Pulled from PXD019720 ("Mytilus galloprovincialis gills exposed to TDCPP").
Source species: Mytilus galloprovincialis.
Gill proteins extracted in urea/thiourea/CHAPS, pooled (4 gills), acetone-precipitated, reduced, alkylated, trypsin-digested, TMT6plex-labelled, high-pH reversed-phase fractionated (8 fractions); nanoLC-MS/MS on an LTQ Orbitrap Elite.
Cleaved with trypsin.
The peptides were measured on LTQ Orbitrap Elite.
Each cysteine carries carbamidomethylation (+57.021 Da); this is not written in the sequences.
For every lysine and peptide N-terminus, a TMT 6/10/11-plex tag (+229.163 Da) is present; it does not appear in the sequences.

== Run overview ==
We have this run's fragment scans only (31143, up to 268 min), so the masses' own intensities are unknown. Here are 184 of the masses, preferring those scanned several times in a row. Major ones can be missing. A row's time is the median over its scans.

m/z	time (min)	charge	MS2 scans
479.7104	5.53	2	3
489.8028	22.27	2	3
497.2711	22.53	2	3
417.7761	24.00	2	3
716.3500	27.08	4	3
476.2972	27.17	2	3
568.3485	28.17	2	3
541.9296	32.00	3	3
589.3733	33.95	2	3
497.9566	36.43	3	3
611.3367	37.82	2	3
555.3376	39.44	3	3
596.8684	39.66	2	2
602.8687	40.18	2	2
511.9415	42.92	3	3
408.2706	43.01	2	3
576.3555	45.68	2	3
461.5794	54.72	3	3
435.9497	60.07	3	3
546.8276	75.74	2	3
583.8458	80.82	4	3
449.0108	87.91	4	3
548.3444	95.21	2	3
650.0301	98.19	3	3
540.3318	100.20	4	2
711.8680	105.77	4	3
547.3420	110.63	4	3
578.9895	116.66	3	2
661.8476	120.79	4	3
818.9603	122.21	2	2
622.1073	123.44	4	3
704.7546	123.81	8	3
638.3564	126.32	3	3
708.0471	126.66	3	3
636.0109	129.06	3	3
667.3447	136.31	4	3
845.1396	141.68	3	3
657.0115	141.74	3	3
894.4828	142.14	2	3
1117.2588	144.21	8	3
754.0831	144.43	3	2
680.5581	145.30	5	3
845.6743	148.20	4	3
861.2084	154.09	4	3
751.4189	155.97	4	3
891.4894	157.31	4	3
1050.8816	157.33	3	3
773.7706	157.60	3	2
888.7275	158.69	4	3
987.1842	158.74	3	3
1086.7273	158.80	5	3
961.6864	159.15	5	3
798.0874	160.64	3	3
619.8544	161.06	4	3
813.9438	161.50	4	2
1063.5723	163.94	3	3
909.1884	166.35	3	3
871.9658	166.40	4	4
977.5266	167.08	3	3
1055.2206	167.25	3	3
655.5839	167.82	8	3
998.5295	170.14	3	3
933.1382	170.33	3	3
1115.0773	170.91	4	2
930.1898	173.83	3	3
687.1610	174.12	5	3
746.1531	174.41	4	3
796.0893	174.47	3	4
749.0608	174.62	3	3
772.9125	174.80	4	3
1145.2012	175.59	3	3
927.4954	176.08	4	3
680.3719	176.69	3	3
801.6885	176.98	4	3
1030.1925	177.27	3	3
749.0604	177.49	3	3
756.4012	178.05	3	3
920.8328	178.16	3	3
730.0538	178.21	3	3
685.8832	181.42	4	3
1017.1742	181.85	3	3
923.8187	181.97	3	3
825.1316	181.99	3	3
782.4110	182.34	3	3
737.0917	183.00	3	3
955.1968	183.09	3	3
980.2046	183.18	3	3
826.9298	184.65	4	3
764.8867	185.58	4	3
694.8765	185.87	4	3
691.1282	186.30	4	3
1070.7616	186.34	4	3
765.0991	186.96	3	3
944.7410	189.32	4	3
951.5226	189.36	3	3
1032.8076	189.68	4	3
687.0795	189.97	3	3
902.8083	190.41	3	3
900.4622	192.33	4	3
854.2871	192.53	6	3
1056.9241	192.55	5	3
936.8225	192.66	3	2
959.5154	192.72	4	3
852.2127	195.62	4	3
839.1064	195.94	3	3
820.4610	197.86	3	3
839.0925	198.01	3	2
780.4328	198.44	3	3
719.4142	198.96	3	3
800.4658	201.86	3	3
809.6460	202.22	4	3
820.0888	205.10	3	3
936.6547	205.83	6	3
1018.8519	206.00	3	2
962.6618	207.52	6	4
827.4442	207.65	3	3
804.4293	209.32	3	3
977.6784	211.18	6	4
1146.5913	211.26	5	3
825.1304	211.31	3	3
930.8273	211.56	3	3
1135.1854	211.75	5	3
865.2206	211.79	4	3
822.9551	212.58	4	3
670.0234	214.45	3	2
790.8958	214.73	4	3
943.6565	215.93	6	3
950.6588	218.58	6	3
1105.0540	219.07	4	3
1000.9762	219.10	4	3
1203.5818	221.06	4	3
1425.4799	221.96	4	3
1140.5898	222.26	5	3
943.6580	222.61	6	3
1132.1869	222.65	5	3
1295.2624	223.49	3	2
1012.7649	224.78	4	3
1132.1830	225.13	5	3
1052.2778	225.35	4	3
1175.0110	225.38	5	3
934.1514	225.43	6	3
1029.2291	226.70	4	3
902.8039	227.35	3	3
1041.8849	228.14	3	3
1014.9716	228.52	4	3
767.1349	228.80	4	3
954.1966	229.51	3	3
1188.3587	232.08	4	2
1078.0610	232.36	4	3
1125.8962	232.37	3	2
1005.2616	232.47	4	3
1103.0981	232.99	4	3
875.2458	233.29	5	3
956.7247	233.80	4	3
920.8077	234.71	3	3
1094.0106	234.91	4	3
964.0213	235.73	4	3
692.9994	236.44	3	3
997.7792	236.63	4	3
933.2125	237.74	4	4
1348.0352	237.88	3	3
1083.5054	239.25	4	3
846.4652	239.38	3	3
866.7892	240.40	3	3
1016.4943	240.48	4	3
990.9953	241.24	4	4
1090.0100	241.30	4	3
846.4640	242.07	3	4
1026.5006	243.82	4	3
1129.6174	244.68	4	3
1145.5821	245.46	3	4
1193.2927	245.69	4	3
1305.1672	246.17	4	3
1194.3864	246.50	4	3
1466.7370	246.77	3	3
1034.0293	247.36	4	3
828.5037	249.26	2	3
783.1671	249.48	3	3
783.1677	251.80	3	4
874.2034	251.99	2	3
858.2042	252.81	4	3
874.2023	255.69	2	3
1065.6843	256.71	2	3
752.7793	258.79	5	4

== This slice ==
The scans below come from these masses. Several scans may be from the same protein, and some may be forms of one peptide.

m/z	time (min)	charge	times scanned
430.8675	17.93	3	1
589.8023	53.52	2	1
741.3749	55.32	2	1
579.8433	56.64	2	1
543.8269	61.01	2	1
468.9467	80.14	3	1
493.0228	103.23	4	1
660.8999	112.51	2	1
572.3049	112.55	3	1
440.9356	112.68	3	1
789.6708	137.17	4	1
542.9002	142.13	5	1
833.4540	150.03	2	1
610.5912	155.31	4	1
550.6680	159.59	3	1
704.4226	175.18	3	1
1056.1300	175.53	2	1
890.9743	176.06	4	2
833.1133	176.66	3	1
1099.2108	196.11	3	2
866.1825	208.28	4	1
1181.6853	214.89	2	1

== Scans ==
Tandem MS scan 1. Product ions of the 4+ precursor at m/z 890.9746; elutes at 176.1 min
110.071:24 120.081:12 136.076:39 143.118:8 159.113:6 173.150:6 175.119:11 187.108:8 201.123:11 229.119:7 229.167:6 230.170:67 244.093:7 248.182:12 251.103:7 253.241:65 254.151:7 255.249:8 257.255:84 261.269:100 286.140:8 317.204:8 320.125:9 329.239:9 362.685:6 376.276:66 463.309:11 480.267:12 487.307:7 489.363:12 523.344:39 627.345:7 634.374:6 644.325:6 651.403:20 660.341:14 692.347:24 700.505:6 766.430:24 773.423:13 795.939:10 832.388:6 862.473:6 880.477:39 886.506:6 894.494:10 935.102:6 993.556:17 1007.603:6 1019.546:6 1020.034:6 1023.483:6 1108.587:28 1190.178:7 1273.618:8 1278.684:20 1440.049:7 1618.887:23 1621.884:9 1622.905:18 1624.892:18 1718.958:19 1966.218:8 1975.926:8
Ion assignments: 376.276 = y1 +K, 523.344 = y2 +F, 651.403 = y3 +Q, 766.430 = y4 +D, 880.477 = y5 +N, 993.556 = y6 +L, 1108.587 = y7 +D, 1278.684 = y9 +GI, 317.204 = b1 +S, 480.267 = b2 +Y, 692.347 = b4 +PD, 1618.887 = b11, 634.374 = y3-NH3, 286.140 = internal VEG, 120.081 = F immonium, 136.076 = Y immonium, 230.170 = intact tag
Peptide: SYPDKPSLSNAVSYSVEGIDLNDQFK
Confidence: probable, 90%
Next best: -

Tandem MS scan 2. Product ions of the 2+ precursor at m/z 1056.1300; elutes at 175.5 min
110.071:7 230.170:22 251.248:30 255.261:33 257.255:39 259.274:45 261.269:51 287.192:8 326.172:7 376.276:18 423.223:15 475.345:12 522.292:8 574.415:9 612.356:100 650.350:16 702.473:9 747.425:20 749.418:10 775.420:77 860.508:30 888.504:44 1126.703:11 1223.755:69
Ion assignments: 376.276 = y1 +K, 475.345 = y2 +V, 574.415 = y3 +V, 702.473 = y4 +Q, 1126.703 = y8, 1223.755 = y9 +P, 287.192 = b1 +G, 612.356 = b4 +PID, 775.420 = b5 +Y, 888.504 = b6 +I, 747.425 = a5, 860.508 = a6, 326.172 = internal PID, 423.223 = internal PPVE, 522.292 = internal PPVEV, 650.350 = internal PPVEVQ, 230.170 = intact tag
Peptide: GPIDYIPPVEVQVVK
Confidence: secure, 99%
Next best: -

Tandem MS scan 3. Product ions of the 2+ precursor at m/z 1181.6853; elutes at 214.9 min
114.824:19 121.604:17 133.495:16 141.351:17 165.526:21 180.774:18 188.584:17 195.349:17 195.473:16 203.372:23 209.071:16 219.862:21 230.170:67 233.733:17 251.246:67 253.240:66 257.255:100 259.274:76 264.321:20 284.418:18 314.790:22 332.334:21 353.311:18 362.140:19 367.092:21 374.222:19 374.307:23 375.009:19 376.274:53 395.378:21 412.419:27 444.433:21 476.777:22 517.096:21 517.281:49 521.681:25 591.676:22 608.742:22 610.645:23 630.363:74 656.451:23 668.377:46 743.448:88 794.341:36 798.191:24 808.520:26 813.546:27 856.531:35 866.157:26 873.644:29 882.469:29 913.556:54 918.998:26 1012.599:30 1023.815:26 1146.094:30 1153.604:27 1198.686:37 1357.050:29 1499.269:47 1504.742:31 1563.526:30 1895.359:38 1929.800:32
Ion assignments: 376.274 = y1 +K, 668.377 = y3 +YE, 517.281 = b3 +GTE, 630.363 = b4 +L, 743.448 = b5 +L, 856.531 = b6 +L, 913.556 = b7 +G, 1198.686 = b10 +VDA, 230.170 = intact tag
Peptide: GTELLLGVDALGLNVYEK
Confidence: probable, 90%
Next best: -

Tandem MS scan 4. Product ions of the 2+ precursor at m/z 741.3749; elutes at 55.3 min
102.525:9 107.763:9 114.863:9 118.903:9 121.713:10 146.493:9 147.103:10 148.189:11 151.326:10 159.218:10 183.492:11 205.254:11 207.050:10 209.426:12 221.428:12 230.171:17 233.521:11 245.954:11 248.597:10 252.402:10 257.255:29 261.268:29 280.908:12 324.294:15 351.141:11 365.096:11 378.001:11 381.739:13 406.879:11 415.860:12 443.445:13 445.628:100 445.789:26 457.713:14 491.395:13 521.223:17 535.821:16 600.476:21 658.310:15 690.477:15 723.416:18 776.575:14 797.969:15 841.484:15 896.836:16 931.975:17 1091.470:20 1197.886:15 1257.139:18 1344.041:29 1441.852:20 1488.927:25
Ion assignments: no ion series assigned
Peptide: no peptide assigned

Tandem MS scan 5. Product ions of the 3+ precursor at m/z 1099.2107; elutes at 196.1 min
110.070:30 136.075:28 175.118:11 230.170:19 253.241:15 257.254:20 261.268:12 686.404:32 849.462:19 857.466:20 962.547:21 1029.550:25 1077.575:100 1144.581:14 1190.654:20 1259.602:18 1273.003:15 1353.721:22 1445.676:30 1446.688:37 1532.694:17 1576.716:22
Ion assignments: 175.118 = y1 +R, 857.466 = y7, 1029.550 = y9 +AT, 1144.581 = y10 +D, 1259.602 = y11 +D, 1445.676 = y12 +W, 1576.716 = y13 +M, 686.404 = b4, 849.462 = b5 +Y, 962.547 = b6 +I, 1077.575 = b7 +D, 1190.654 = b8 +L, 1353.721 = b9 +Y, 110.070 = H immonium, 136.075 = Y immonium, 230.170 = intact tag, 1446.688 = y12 isotope
Peptide: LQTNYIDLYQTHMWDDATPIEETLR
Confidence: secure, 99%
Next best: -

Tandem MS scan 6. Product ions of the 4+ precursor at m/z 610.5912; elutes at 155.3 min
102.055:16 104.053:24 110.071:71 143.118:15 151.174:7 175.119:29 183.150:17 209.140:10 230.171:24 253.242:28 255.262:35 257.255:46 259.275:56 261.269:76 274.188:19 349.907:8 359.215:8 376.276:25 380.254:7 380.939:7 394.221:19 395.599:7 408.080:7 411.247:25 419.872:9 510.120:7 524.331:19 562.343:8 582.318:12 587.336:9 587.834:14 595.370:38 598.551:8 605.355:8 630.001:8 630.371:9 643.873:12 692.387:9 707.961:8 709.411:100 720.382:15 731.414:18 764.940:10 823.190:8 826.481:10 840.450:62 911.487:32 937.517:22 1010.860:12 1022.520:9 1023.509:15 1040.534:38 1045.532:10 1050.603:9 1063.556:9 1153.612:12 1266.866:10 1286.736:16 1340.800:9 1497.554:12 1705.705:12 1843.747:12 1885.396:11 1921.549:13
Ion assignments: 175.119 = y1 +R, 274.188 = y2 +V, 411.247 = y3 +H, 524.331 = y4 +I, 595.370 = y5 +A, 709.411 = y6 +N, 840.450 = y7 +M, 911.487 = y8 +A, 1040.534 = y9 +E, 1153.612 = y10 +I, 359.215 = b1 +E, 587.336 = b6²⁺, 1286.736 = b7 +L, 643.873 = b7²⁺, 764.940 = b9²⁺ +IE, 394.221 = y3-NH3, 692.387 = y6-NH3, 1022.520 = y9-H2O, 1023.509 = y9-NH3, 102.055 = E immonium, 104.053 = M immonium, 110.071 = H immonium, 230.171 = intact tag
Peptide: EEKEQALIEAMNAIHVR
Confidence: secure, 99%
Next best: -

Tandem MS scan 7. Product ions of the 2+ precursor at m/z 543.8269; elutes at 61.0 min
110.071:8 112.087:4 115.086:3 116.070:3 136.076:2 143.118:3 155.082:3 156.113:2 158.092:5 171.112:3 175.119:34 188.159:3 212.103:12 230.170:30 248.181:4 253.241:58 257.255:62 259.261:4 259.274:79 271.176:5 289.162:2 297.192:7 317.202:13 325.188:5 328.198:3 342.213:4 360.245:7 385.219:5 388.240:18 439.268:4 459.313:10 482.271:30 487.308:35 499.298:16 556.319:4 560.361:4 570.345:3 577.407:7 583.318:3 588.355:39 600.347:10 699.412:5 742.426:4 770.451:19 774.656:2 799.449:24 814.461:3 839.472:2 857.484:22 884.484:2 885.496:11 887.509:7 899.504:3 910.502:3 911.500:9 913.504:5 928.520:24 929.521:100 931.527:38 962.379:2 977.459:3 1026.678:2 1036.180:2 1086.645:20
Ion assignments: 175.119 = y1 +R, 499.298 = y5, 600.347 = y6 +T, 699.412 = y7 +V, 770.451 = y8 +A, 317.202 = b1 +S, 388.240 = b2 +A, 487.308 = b3 +V, 588.355 = b4 +T, 742.426 = b6 +PG, 799.449 = b7 +G, 158.092 = y1-NH3, 271.176 = y2-NH3, 328.198 = y3-NH3, 385.219 = y4-NH3, 482.271 = y5-NH3, 583.318 = y6-NH3, 570.345 = b4-H2O, 360.245 = a2, 459.313 = a3, 560.361 = a4, 1086.645 = precursor, 212.103 = internal PGG, 325.188 = internal PGGL, 112.087 = R-NH3 immonium, 230.170 = intact tag
Peptide: SAVTPGGLR
Confidence: secure, 99%
Next best: -

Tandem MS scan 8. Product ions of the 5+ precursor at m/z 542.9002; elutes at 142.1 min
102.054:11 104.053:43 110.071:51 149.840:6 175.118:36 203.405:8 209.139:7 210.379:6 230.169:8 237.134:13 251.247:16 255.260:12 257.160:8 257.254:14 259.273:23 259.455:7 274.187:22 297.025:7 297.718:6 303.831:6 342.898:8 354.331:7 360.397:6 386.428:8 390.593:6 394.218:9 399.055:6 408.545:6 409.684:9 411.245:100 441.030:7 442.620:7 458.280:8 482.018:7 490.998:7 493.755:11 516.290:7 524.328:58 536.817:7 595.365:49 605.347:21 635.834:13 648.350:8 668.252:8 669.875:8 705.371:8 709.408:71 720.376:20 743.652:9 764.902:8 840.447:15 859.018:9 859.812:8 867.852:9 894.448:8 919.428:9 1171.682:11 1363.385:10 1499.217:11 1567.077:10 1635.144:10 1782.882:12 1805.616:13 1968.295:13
Compared with scan 6, this peptide measures about 271.13 Da heavier. Recurring here: that scan's y1, y2, y3, y4, y5, y6 and y7.
Ion assignments: 175.118 = y1 +R, 274.187 = y2 +V, 411.245 = y3 +H, 524.328 = y4 +I, 595.365 = y5 +A, 709.408 = y6 +N, 840.447 = y7 +M, 257.160 = y2-NH3, 394.218 = y3-NH3, 209.139 = internal HV-CO, 237.134 = internal HV, 102.054 = E immonium, 104.053 = M immonium, 110.071 = H immonium, 230.169 = intact tag
Peptide: DREEKEQALIEAMNAIHVR
Confidence: probable, 90%
Next best: -

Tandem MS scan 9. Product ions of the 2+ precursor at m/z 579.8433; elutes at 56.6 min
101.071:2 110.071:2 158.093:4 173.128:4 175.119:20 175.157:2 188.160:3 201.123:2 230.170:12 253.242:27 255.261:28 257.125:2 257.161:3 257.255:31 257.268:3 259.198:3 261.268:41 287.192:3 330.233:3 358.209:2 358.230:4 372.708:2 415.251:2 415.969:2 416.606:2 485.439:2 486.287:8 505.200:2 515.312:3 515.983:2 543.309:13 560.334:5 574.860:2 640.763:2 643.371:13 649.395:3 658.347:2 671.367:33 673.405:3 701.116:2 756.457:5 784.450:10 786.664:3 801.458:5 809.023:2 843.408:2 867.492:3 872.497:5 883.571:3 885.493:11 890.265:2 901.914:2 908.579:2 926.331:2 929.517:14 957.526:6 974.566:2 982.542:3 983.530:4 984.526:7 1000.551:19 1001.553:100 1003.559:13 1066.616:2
Ion assignments: 175.119 = y1 +R, 673.405 = y6, 801.458 = y8 +GA, 872.497 = y9 +A, 287.192 = b1 +G, 358.230 = b2 +A, 415.251 = b3 +G, 486.287 = b4 +A, 543.309 = b5 +G, 671.367 = b6 +Q, 784.450 = b7 +L, 885.493 = b8 +T, 158.093 = y1-NH3, 257.161 = y2-NH3, 358.209 = y3-NH3, 867.492 = b8-H2O, 259.198 = a1, 330.233 = a2, 515.312 = a5, 643.371 = a6, 756.457 = a7, 257.125 = internal AGQ, 101.071 = Q immonium, 230.170 = intact tag
Peptide: GAGAGQLTVR
Confidence: secure, 99%
Next best: -

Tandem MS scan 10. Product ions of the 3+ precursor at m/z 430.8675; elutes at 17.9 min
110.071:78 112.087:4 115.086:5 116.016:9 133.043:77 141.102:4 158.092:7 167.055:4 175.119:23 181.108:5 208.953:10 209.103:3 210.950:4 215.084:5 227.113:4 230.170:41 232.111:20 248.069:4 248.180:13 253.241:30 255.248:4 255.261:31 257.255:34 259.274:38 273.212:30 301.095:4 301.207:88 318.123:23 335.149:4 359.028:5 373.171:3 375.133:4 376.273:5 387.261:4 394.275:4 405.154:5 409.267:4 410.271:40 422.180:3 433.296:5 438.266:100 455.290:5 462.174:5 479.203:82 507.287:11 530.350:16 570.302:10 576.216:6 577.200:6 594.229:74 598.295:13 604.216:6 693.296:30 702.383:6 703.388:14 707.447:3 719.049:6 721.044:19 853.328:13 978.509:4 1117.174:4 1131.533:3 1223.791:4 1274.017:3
Ion assignments: 175.119 = y1 +R, 335.149 = y2 +C, 422.180 = y3 +S, 479.203 = y4 +G, 594.229 = y5 +D, 693.296 = y6 +V, 853.328 = y7 +C, 301.207 = b1 +A, 438.266 = b2 +H, 598.295 = b3 +C, 158.092 = y1-NH3, 318.123 = y2-NH3, 405.154 = y3-NH3, 462.174 = y4-NH3, 576.216 = y5-H2O, 577.200 = y5-NH3, 273.212 = a1, 410.271 = a2, 570.302 = a3, 248.069 = internal SC, 375.133 = internal CVD, 110.071 = H immonium, 112.087 = R-NH3 immonium, 133.043 = C(cam) immonium, 230.170 = intact tag
Peptide: AHCVDGSCR
Confidence: secure, 99%
Next best: -

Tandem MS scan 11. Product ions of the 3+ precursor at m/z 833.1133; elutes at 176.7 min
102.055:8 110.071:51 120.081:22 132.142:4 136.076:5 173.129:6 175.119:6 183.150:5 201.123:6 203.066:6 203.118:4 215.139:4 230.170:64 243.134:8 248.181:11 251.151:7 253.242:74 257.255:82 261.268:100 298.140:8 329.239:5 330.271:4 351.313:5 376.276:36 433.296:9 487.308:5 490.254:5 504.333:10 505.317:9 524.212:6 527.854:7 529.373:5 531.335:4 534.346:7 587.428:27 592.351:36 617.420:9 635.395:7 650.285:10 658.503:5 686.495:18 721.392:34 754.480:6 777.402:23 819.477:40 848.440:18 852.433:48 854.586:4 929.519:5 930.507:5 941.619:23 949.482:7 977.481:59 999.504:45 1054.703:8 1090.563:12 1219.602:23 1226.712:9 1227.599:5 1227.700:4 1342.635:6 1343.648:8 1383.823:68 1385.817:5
Ion assignments: 376.276 = y1 +K, 433.296 = y2 +G, 534.346 = y3 +T, 635.395 = y4 +T, 819.477 = y6 +PS, 329.239 = b1 +V, 531.335 = b3 +TT, 777.402 = b5 +MD, 848.440 = b6 +A, 977.481 = b7 +E, 1090.563 = b8 +L, 1219.602 = b9 +E, 929.519 = y7-H2O, 930.507 = y7-NH3, 949.482 = a7, 102.055 = E immonium, 120.081 = F immonium, 230.170 = intact tag
Peptide: VTTMDAELEFAIQPSTTGK
Confidence: secure, 99%
Next best: -
Another precursor seems to contribute: KVPASLVDDIFMESEK/3 at m/z 832.47, with 505.317 = y2, 592.351 = y3, 686.495 = b2, 721.392 = y4, 852.433 = y5, 854.586 = b4, 941.619 = b5, 999.504 = y6, 1054.703 = b6, 1342.635 = y9, 1383.823 = b9

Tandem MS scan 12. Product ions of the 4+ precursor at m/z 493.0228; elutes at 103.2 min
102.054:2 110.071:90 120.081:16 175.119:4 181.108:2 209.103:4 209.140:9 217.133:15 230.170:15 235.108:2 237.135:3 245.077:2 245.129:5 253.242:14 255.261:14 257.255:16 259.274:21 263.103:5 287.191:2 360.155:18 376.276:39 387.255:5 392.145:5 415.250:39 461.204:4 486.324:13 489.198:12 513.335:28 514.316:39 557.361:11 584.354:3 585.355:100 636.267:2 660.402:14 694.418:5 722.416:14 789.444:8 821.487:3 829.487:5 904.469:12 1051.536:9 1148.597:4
Ion assignments: 376.276 = y1 +K, 513.335 = y2 +H, 660.402 = y3 +F, 789.444 = y4 +E, 904.469 = y5 +D, 1051.536 = y6 +F, 1148.597 = y7 +P, 287.191 = b1 +G, 415.250 = b2 +Q, 514.316 = b3 +V, 585.355 = b4 +A, 722.416 = b5 +H, 821.487 = b6 +V, 387.255 = a2, 486.324 = a3, 557.361 = a4, 694.418 = a5, 181.108 = internal AH-CO, 209.103 = internal AH, 209.140 = internal HV-CO, 217.133 = internal PF-CO, 235.108 = internal FD-CO, 237.135 = internal HV, 245.077 = internal DE, 245.129 = internal PF, 263.103 = internal FD, 360.155 = internal PFD, 392.145 = internal FDE, 489.198 = internal PFDE, 636.267 = internal PFDEF, 102.054 = E immonium, 110.071 = H immonium, 120.081 = F immonium, 230.170 = intact tag
Peptide: GQVAHVPFDEFHK
Confidence: secure, 99%
Next best: -

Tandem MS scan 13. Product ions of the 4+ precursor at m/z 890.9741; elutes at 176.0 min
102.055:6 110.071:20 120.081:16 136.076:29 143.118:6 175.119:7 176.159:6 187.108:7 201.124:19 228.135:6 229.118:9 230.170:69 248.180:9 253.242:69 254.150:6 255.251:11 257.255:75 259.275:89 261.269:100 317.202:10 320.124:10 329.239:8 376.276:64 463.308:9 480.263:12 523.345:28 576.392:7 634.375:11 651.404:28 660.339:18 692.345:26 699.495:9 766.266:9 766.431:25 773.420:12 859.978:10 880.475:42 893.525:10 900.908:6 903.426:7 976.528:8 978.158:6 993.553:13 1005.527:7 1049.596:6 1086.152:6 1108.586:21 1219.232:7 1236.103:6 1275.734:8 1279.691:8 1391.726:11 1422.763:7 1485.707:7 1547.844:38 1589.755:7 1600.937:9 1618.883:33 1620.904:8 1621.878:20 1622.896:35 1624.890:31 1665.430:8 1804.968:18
Same precursor as scan 1 and at about the same time. Shared peaks include that scan's b11, y1, y2, y3, y4, y5, y6 and y7.
Ion assignments: 376.276 = y1 +K, 523.345 = y2 +F, 651.404 = y3 +Q, 766.431 = y4 +D, 880.475 = y5 +N, 993.553 = y6 +L, 1108.586 = y7 +D, 317.202 = b1 +S, 480.263 = b2 +Y, 692.345 = b4 +PD, 1049.596 = b5 +K, 1547.844 = b10, 1618.883 = b11 +A, 1804.968 = b13 +VS, 634.375 = y3-NH3, 976.528 = y6-NH3, 102.055 = E immonium, 120.081 = F immonium, 136.076 = Y immonium, 230.170 = intact tag
Peptide: SYPDKPSLSNAVSYSVEGIDLNDQFK
Confidence: secure, 99%
Next best: -

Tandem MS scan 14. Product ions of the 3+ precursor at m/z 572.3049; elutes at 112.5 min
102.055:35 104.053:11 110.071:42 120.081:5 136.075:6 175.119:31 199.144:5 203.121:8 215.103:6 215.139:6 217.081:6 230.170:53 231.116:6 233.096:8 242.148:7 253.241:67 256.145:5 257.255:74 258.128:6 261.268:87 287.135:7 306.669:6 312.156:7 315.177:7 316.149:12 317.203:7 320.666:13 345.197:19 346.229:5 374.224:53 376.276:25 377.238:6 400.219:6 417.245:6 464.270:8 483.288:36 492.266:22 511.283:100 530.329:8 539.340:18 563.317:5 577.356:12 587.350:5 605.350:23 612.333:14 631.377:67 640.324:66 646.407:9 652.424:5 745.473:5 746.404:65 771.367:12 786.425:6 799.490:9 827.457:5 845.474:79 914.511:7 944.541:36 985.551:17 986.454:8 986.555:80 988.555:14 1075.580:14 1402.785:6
Ion assignments: 175.119 = y1 +R, 417.245 = y3 +LE, 530.329 = y4 +L, 631.377 = y5 +T, 746.404 = y6 +D, 845.474 = y7 +V, 944.541 = y8 +V, 1075.580 = y9 +M, 317.203 = b1 +S, 374.224 = b2 +G, 511.283 = b3 +H, 256.145 = b3²⁺, 640.324 = b4 +E, 320.666 = b4²⁺, 771.367 = b5 +M, 287.135 = y2-NH3, 400.219 = y3-NH3, 827.457 = y7-H2O, 346.229 = a2, 483.288 = a3, 612.333 = a4, 199.144 = internal VV, 203.121 = internal MV-CO, 215.103 = internal VD, 215.139 = internal TL, 217.081 = internal DT, 231.116 = internal MV, 316.149 = internal VDT, 102.055 = E immonium, 104.053 = M immonium, 110.071 = H immonium, 230.170 = intact tag
Peptide: SGHEMVVDTLLER
Confidence: secure, 99%
Next best: -

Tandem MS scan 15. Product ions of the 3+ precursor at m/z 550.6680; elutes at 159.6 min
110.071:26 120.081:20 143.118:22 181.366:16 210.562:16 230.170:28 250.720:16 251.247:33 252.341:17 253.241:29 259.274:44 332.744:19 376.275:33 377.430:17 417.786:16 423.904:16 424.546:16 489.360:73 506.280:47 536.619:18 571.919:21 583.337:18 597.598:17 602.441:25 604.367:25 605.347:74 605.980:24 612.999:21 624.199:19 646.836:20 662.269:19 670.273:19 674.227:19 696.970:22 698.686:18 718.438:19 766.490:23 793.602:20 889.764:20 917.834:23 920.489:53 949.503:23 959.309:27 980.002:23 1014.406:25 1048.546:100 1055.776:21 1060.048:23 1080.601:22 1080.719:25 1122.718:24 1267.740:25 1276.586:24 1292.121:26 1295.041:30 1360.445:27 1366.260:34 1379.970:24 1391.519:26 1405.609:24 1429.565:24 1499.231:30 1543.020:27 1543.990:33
Ion assignments: 376.275 = y1 +K, 489.360 = y2 +I, 602.441 = y3 +I, 506.280 = b2 +EF, 605.347 = b3 +V, 718.438 = b4 +I, 920.489 = b6 +SD, 1048.546 = b8 +AG, 120.081 = F immonium, 230.170 = intact tag
Peptide: EFVISDAGIIK
Confidence: secure, 99%
Next best: -

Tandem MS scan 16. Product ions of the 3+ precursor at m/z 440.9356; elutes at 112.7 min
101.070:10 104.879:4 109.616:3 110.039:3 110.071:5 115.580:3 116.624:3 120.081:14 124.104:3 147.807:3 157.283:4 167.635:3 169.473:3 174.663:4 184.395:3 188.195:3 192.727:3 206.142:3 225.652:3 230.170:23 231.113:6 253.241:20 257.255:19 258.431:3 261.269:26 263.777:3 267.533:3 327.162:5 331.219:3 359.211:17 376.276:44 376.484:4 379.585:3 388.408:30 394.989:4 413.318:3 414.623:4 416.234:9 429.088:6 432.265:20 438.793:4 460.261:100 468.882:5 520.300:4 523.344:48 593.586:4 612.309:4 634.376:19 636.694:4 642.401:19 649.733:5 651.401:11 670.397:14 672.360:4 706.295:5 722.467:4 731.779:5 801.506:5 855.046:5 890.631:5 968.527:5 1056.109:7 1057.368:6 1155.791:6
Ion assignments: 376.276 = y1 +K, 523.344 = y2 +F, 651.401 = y3 +Q, 359.211 = b1 +E, 460.261 = b2 +T, 670.397 = b4 +PL, 634.376 = y3-NH3, 331.219 = a1, 432.265 = a2, 642.401 = a4, 101.070 = Q immonium, 120.081 = F immonium, 230.170 = intact tag
Peptide: ETPLQFK
Confidence: probable, 95%
Next best: -

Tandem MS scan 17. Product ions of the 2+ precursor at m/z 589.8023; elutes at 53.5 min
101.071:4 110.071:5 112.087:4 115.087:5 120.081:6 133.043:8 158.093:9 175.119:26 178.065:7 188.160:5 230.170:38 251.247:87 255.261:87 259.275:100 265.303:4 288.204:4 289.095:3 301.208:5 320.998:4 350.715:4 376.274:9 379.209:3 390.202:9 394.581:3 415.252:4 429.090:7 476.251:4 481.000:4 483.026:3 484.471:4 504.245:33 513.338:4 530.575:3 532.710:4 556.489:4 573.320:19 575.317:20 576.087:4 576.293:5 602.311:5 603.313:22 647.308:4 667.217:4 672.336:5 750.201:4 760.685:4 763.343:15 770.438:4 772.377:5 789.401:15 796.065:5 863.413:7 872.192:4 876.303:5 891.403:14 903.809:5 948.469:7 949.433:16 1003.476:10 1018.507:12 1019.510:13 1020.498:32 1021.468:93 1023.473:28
Ion assignments: 175.119 = y1 +R, 288.204 = y2 +L, 576.293 = y4 +CQ, 789.401 = y6 +NV, 390.202 = b1 +C, 504.245 = b2 +N, 603.313 = b3 +V, 763.343 = b4 +C, 891.403 = b5 +Q, 158.093 = y1-NH3, 772.377 = y6-NH3, 476.251 = a2, 575.317 = a3, 863.413 = a5, 101.071 = Q immonium, 112.087 = R-NH3 immonium, 133.043 = C(cam) immonium, 230.170 = intact tag
Peptide: CNVCQLR
Confidence: favoured, 80%
Next best: -

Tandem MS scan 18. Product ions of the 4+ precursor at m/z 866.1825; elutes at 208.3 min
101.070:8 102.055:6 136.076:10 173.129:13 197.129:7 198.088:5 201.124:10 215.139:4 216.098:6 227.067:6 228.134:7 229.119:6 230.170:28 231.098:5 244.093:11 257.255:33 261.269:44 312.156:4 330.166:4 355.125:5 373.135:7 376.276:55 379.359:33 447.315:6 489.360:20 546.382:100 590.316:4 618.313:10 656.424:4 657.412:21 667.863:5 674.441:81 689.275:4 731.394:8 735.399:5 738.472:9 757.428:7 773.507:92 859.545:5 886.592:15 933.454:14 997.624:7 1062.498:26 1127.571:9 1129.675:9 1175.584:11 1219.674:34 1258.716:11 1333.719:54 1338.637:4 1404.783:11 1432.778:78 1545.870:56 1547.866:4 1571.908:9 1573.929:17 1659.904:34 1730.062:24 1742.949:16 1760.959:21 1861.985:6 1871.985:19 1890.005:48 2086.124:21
Ion assignments: 376.276 = y1 +K, 447.315 = y2 +A, 735.399 = y4 +CQ, 1127.571 = y8, 618.313 = b3 +DCI, 731.394 = b4 +L, 933.454 = b6 +SD, 1062.498 = b7 +E, 1175.584 = b8 +I, 1338.637 = b9 +Y, 590.316 = a3, 101.070 = Q immonium, 102.055 = E immonium, 136.076 = Y immonium, 230.170 = intact tag
Peptide: DCILSDEIYCPPETSVLLASYACQAK
Confidence: probable, 90%
Next best: -

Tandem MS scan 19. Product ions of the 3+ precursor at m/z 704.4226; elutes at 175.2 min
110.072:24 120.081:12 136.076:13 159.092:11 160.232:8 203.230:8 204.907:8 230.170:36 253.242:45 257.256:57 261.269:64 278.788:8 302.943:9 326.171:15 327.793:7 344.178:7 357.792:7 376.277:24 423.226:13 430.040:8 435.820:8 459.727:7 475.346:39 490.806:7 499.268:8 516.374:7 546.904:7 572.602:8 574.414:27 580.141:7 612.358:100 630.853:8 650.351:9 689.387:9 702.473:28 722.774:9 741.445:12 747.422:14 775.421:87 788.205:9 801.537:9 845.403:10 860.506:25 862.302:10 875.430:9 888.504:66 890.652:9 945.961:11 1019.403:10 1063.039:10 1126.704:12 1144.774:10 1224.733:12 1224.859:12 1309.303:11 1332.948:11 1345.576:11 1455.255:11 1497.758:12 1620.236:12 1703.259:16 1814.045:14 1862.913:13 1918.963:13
The same neutral mass as scan 2, in a different charge state and at about the same time. Recurring here: scan 2's b4, b5, b6, y1, y2, y3, y4 and y8.
Ion assignments: 376.277 = y1 +K, 475.346 = y2 +V, 574.414 = y3 +V, 702.473 = y4 +Q, 801.537 = y5 +V, 1126.704 = y8 +PVE, 612.358 = b4, 775.421 = b5 +Y, 888.504 = b6 +I, 741.445 = y11-H2O²⁺, 747.422 = a5, 860.506 = a6, 326.171 = internal PID, 423.226 = internal PPVE, 650.351 = internal PPVEVQ, 136.076 = Y immonium, 230.170 = intact tag
Peptide: GPIDYIPPVEVQVVK
Confidence: secure, 99%
Next best: -

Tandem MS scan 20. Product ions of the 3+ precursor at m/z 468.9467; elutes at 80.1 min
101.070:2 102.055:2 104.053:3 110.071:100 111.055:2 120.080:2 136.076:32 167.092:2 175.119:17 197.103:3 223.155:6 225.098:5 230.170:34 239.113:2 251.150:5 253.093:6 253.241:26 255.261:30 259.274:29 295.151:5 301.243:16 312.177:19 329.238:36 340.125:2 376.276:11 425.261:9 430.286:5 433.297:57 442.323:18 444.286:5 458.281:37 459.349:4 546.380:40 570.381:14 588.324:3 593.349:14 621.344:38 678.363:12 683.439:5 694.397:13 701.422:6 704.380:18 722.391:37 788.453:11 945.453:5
Ion assignments: 376.276 = y1 +K, 433.297 = y2 +G, 546.380 = y3 +L, 683.439 = y4 +H, 329.238 = b1 +V, 458.281 = b2 +E, 621.344 = b3 +Y, 722.391 = b4 +T, 704.380 = b4-H2O, 301.243 = a1, 430.286 = a2, 593.349 = a3, 694.397 = a4, 223.155 = internal HL-CO, 239.113 = internal TH, 251.150 = internal HL, 102.055 = E immonium, 110.071 = H immonium, 136.076 = Y immonium, 230.170 = intact tag
Peptide: VEYTHLGK
Confidence: secure, 99%
Next best: -
Another precursor seems to contribute: VLQMSHDQNYLHR/4 at m/z 468.25, with 175.119 = y1, 312.177 = y2, 425.261 = y3, 442.323 = b2, 570.381 = b3, 588.324 = y4, 701.422 = b4, 788.453 = b5, 945.453 = y7

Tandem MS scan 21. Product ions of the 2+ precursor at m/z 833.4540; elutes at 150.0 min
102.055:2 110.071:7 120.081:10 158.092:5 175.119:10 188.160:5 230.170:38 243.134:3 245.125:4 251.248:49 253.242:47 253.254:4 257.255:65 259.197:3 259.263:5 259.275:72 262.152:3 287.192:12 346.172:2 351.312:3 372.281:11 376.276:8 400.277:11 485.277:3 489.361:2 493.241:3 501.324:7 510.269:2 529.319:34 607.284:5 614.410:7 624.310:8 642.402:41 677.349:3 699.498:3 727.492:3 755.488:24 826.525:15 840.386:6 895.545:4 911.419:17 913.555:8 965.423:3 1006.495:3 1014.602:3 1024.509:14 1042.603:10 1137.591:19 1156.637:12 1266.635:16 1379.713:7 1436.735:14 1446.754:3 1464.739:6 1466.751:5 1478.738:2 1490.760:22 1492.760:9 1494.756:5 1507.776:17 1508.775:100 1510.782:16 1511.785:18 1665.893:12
Ion assignments: 175.119 = y1 +R, 262.152 = y2 +S, 510.269 = y4 +FT, 624.310 = y5 +N, 840.386 = y7 +SE, 911.419 = y8 +A, 1024.509 = y9 +I, 1137.591 = y10 +L, 1266.635 = y11 +E, 1379.713 = y12 +L, 287.192 = b1 +G, 400.277 = b2 +L, 529.319 = b3 +E, 642.402 = b4 +L, 755.488 = b5 +I, 826.525 = b6 +A, 913.555 = b7 +S, 1042.603 = b8 +E, 1156.637 = b9 +N, 158.092 = y1-NH3, 245.125 = y2-NH3, 346.172 = y3-NH3, 493.241 = y4-NH3, 607.284 = y5-NH3, 1006.495 = y9-H2O, 895.545 = b7-H2O, 259.197 = a1, 372.281 = a2, 501.324 = a3, 614.410 = a4, 727.492 = a5, 1014.602 = a8, 1665.893 = precursor, 102.055 = E immonium, 120.081 = F immonium, 230.170 = intact tag
Peptide: GLELIASENFTSR
Confidence: secure, 99%
Next best: -

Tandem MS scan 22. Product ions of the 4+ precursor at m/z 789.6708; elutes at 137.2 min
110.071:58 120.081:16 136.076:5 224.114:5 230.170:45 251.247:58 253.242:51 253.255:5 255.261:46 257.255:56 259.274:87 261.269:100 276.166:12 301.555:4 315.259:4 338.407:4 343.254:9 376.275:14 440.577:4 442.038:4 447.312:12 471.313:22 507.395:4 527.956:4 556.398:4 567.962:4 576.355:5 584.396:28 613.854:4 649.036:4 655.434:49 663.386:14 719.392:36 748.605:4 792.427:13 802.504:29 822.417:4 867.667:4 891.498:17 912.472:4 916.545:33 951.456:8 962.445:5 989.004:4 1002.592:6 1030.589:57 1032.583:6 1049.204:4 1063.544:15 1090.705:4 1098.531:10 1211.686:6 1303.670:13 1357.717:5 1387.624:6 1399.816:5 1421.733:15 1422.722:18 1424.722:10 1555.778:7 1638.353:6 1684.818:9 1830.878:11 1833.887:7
Ion assignments: 376.275 = y1 +K, 447.312 = y2 +A, 576.355 = y3 +E, 663.386 = y4 +S, 792.427 = y5 +E, 891.498 = y6 +V, 1063.544 = y8 +GD, 343.254 = b1 +L, 471.313 = b2 +Q, 584.396 = b3 +L, 655.434 = b4 +A, 802.504 = b5 +F, 916.545 = b6 +N, 1030.589 = b7 +N, 912.472 = y12-H2O²⁺, 315.259 = a1, 556.398 = a3, 1002.592 = a7, 110.071 = H immonium, 120.081 = F immonium, 136.076 = Y immonium, 230.170 = intact tag
Peptide: LQLAFNNHFEYEKGDVESEAK
Confidence: secure, 99%
Next best: -

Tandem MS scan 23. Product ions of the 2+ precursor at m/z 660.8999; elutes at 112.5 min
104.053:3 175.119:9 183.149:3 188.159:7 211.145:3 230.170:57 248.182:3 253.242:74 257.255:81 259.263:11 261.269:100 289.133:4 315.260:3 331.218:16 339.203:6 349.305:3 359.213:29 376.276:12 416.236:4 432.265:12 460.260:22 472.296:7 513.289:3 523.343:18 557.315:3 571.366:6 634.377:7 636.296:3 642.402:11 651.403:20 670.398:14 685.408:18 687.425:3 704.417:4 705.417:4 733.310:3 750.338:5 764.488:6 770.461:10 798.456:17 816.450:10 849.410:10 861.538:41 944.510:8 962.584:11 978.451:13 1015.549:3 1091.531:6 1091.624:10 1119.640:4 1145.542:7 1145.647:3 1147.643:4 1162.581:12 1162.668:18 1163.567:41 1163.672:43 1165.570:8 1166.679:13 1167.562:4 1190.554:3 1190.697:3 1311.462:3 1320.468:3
Same neutral mass as scan 16, at another charge and at about the same time. The peaks in common include scan 16's b1, b2, b4, y1, y2 and y3.
Ion assignments: 376.276 = y1 +K, 523.343 = y2 +F, 651.403 = y3 +Q, 764.488 = y4 +L, 861.538 = y5 +P, 962.584 = y6 +T, 359.213 = b1 +E, 460.260 = b2 +T, 557.315 = b3 +P, 670.398 = b4 +L, 798.456 = b5 +Q, 634.377 = y3-NH3, 331.218 = a1, 432.265 = a2, 642.402 = a4, 770.461 = a5, 339.203 = internal PLQ, 230.170 = intact tag
Peptide: ETPLQFK
Confidence: secure, 99%
Next best: -
Another precursor seems to contribute: LEVNMQAMR/2 at m/z 660.85, with 175.119 = y1, 472.296 = b2, 571.366 = b3, 636.296 = y5, 685.408 = b4, 750.338 = y6, 816.450 = b5, 849.410 = y7, 944.510 = b6, 978.451 = y8, 1015.549 = b7

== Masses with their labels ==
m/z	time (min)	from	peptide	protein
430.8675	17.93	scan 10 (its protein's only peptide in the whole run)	AHCVDGSCR	Serine protease B (A0A0H3W754) (rests on one peptide)
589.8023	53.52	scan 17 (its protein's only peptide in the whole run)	CNVCQLR (uncertain)	B box-type domain-containing protein (A0A8B6GPE8), if the peptide is right (rests on one peptide)
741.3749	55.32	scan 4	unassigned	-
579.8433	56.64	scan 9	GAGAGQLTVR	Filamin (A0A8B6DL76)
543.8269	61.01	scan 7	SAVTPGGLR	Serine hydroxymethyltransferase (A0A8B6GKD8)
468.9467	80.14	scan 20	VEYTHLGK	NADP-dependent oxidoreductase domain-containing protein (A0A8B6GN13)
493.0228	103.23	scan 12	GQVAHVPFDEFHK	Major vault protein (A0A8B6H5L2)
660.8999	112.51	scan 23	ETPLQFK	Radixin (A0A8B6D723)
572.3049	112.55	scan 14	SGHEMVVDTLLER	Ankyrin (A0A8B6H9A3)
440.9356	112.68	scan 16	ETPLQFK	Radixin (A0A8B6D723)
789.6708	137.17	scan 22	LQLAFNNHFEYEKGDVESEAK	Major vault protein (A0A8B6H5L2)
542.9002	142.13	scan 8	DREEKEQALIEAMNAIHVR	Radixin (A0A8B6D723)
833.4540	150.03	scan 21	GLELIASENFTSR	Serine hydroxymethyltransferase (A0A8B6GKD8)
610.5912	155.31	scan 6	EEKEQALIEAMNAIHVR	Radixin (A0A8B6D723)
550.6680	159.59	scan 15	EFVISDAGIIK	Serine hydroxymethyltransferase (A0A8B6GKD8)
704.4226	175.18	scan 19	GPIDYIPPVEVQVVK	Major vault protein (A0A8B6H5L2)
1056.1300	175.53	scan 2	GPIDYIPPVEVQVVK	Major vault protein (A0A8B6H5L2)
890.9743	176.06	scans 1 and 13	SYPDKPSLSNAVSYSVEGIDLNDQFK	Ankyrin (A0A8B6H9A3)
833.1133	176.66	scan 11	VTTMDAELEFAIQPSTTGK	Radixin (A0A8B6D723)
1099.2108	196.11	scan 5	LQTNYIDLYQTHMWDDATPIEETLR	NADP-dependent oxidoreductase domain-containing protein (A0A8B6GN13)
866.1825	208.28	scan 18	DCILSDEIYCPPETSVLLASYACQAK	Radixin (A0A8B6D723)
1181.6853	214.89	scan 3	GTELLLGVDALGLNVYEK	Radixin (A0A8B6D723)

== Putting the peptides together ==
- Scans 1, 13 and 14: 2 peptides of Ankyrin (MGAL_10B052103, A0A8B6H9A3). These scans cover residues 267-279 and 1007-1032 of its 1193 residues.
- Scans 2, 12, 19 and 22: 3 peptides of Major vault protein (MGAL_10B015705, A0A8B6H5L2). These scans cover residues 196-210, 379-399 and 420-432 of its 684 residues.
- Scans 3, 6, 8, 11, 16, 18 and 23: 6 peptides of Radixin (MGAL_10B004859, A0A8B6D723). These scans cover residues 22-40, 86-92, 121-146, 226-243 and 461-479 of its 618 residues.
- Scans 5 and 20: 2 peptides of NADP-dependent oxidoreductase domain-containing protein (MGAL_10B063621, A0A8B6GN13). These scans cover residues 10-17 and 131-155 of its 375 residues.
- Scans 7, 15 and 21: 3 peptides of Serine hydroxymethyltransferase (MGAL_10B048734, A0A8B6GKD8). These scans cover residues 51-63, 397-405 and 450-460 of its 484 residues.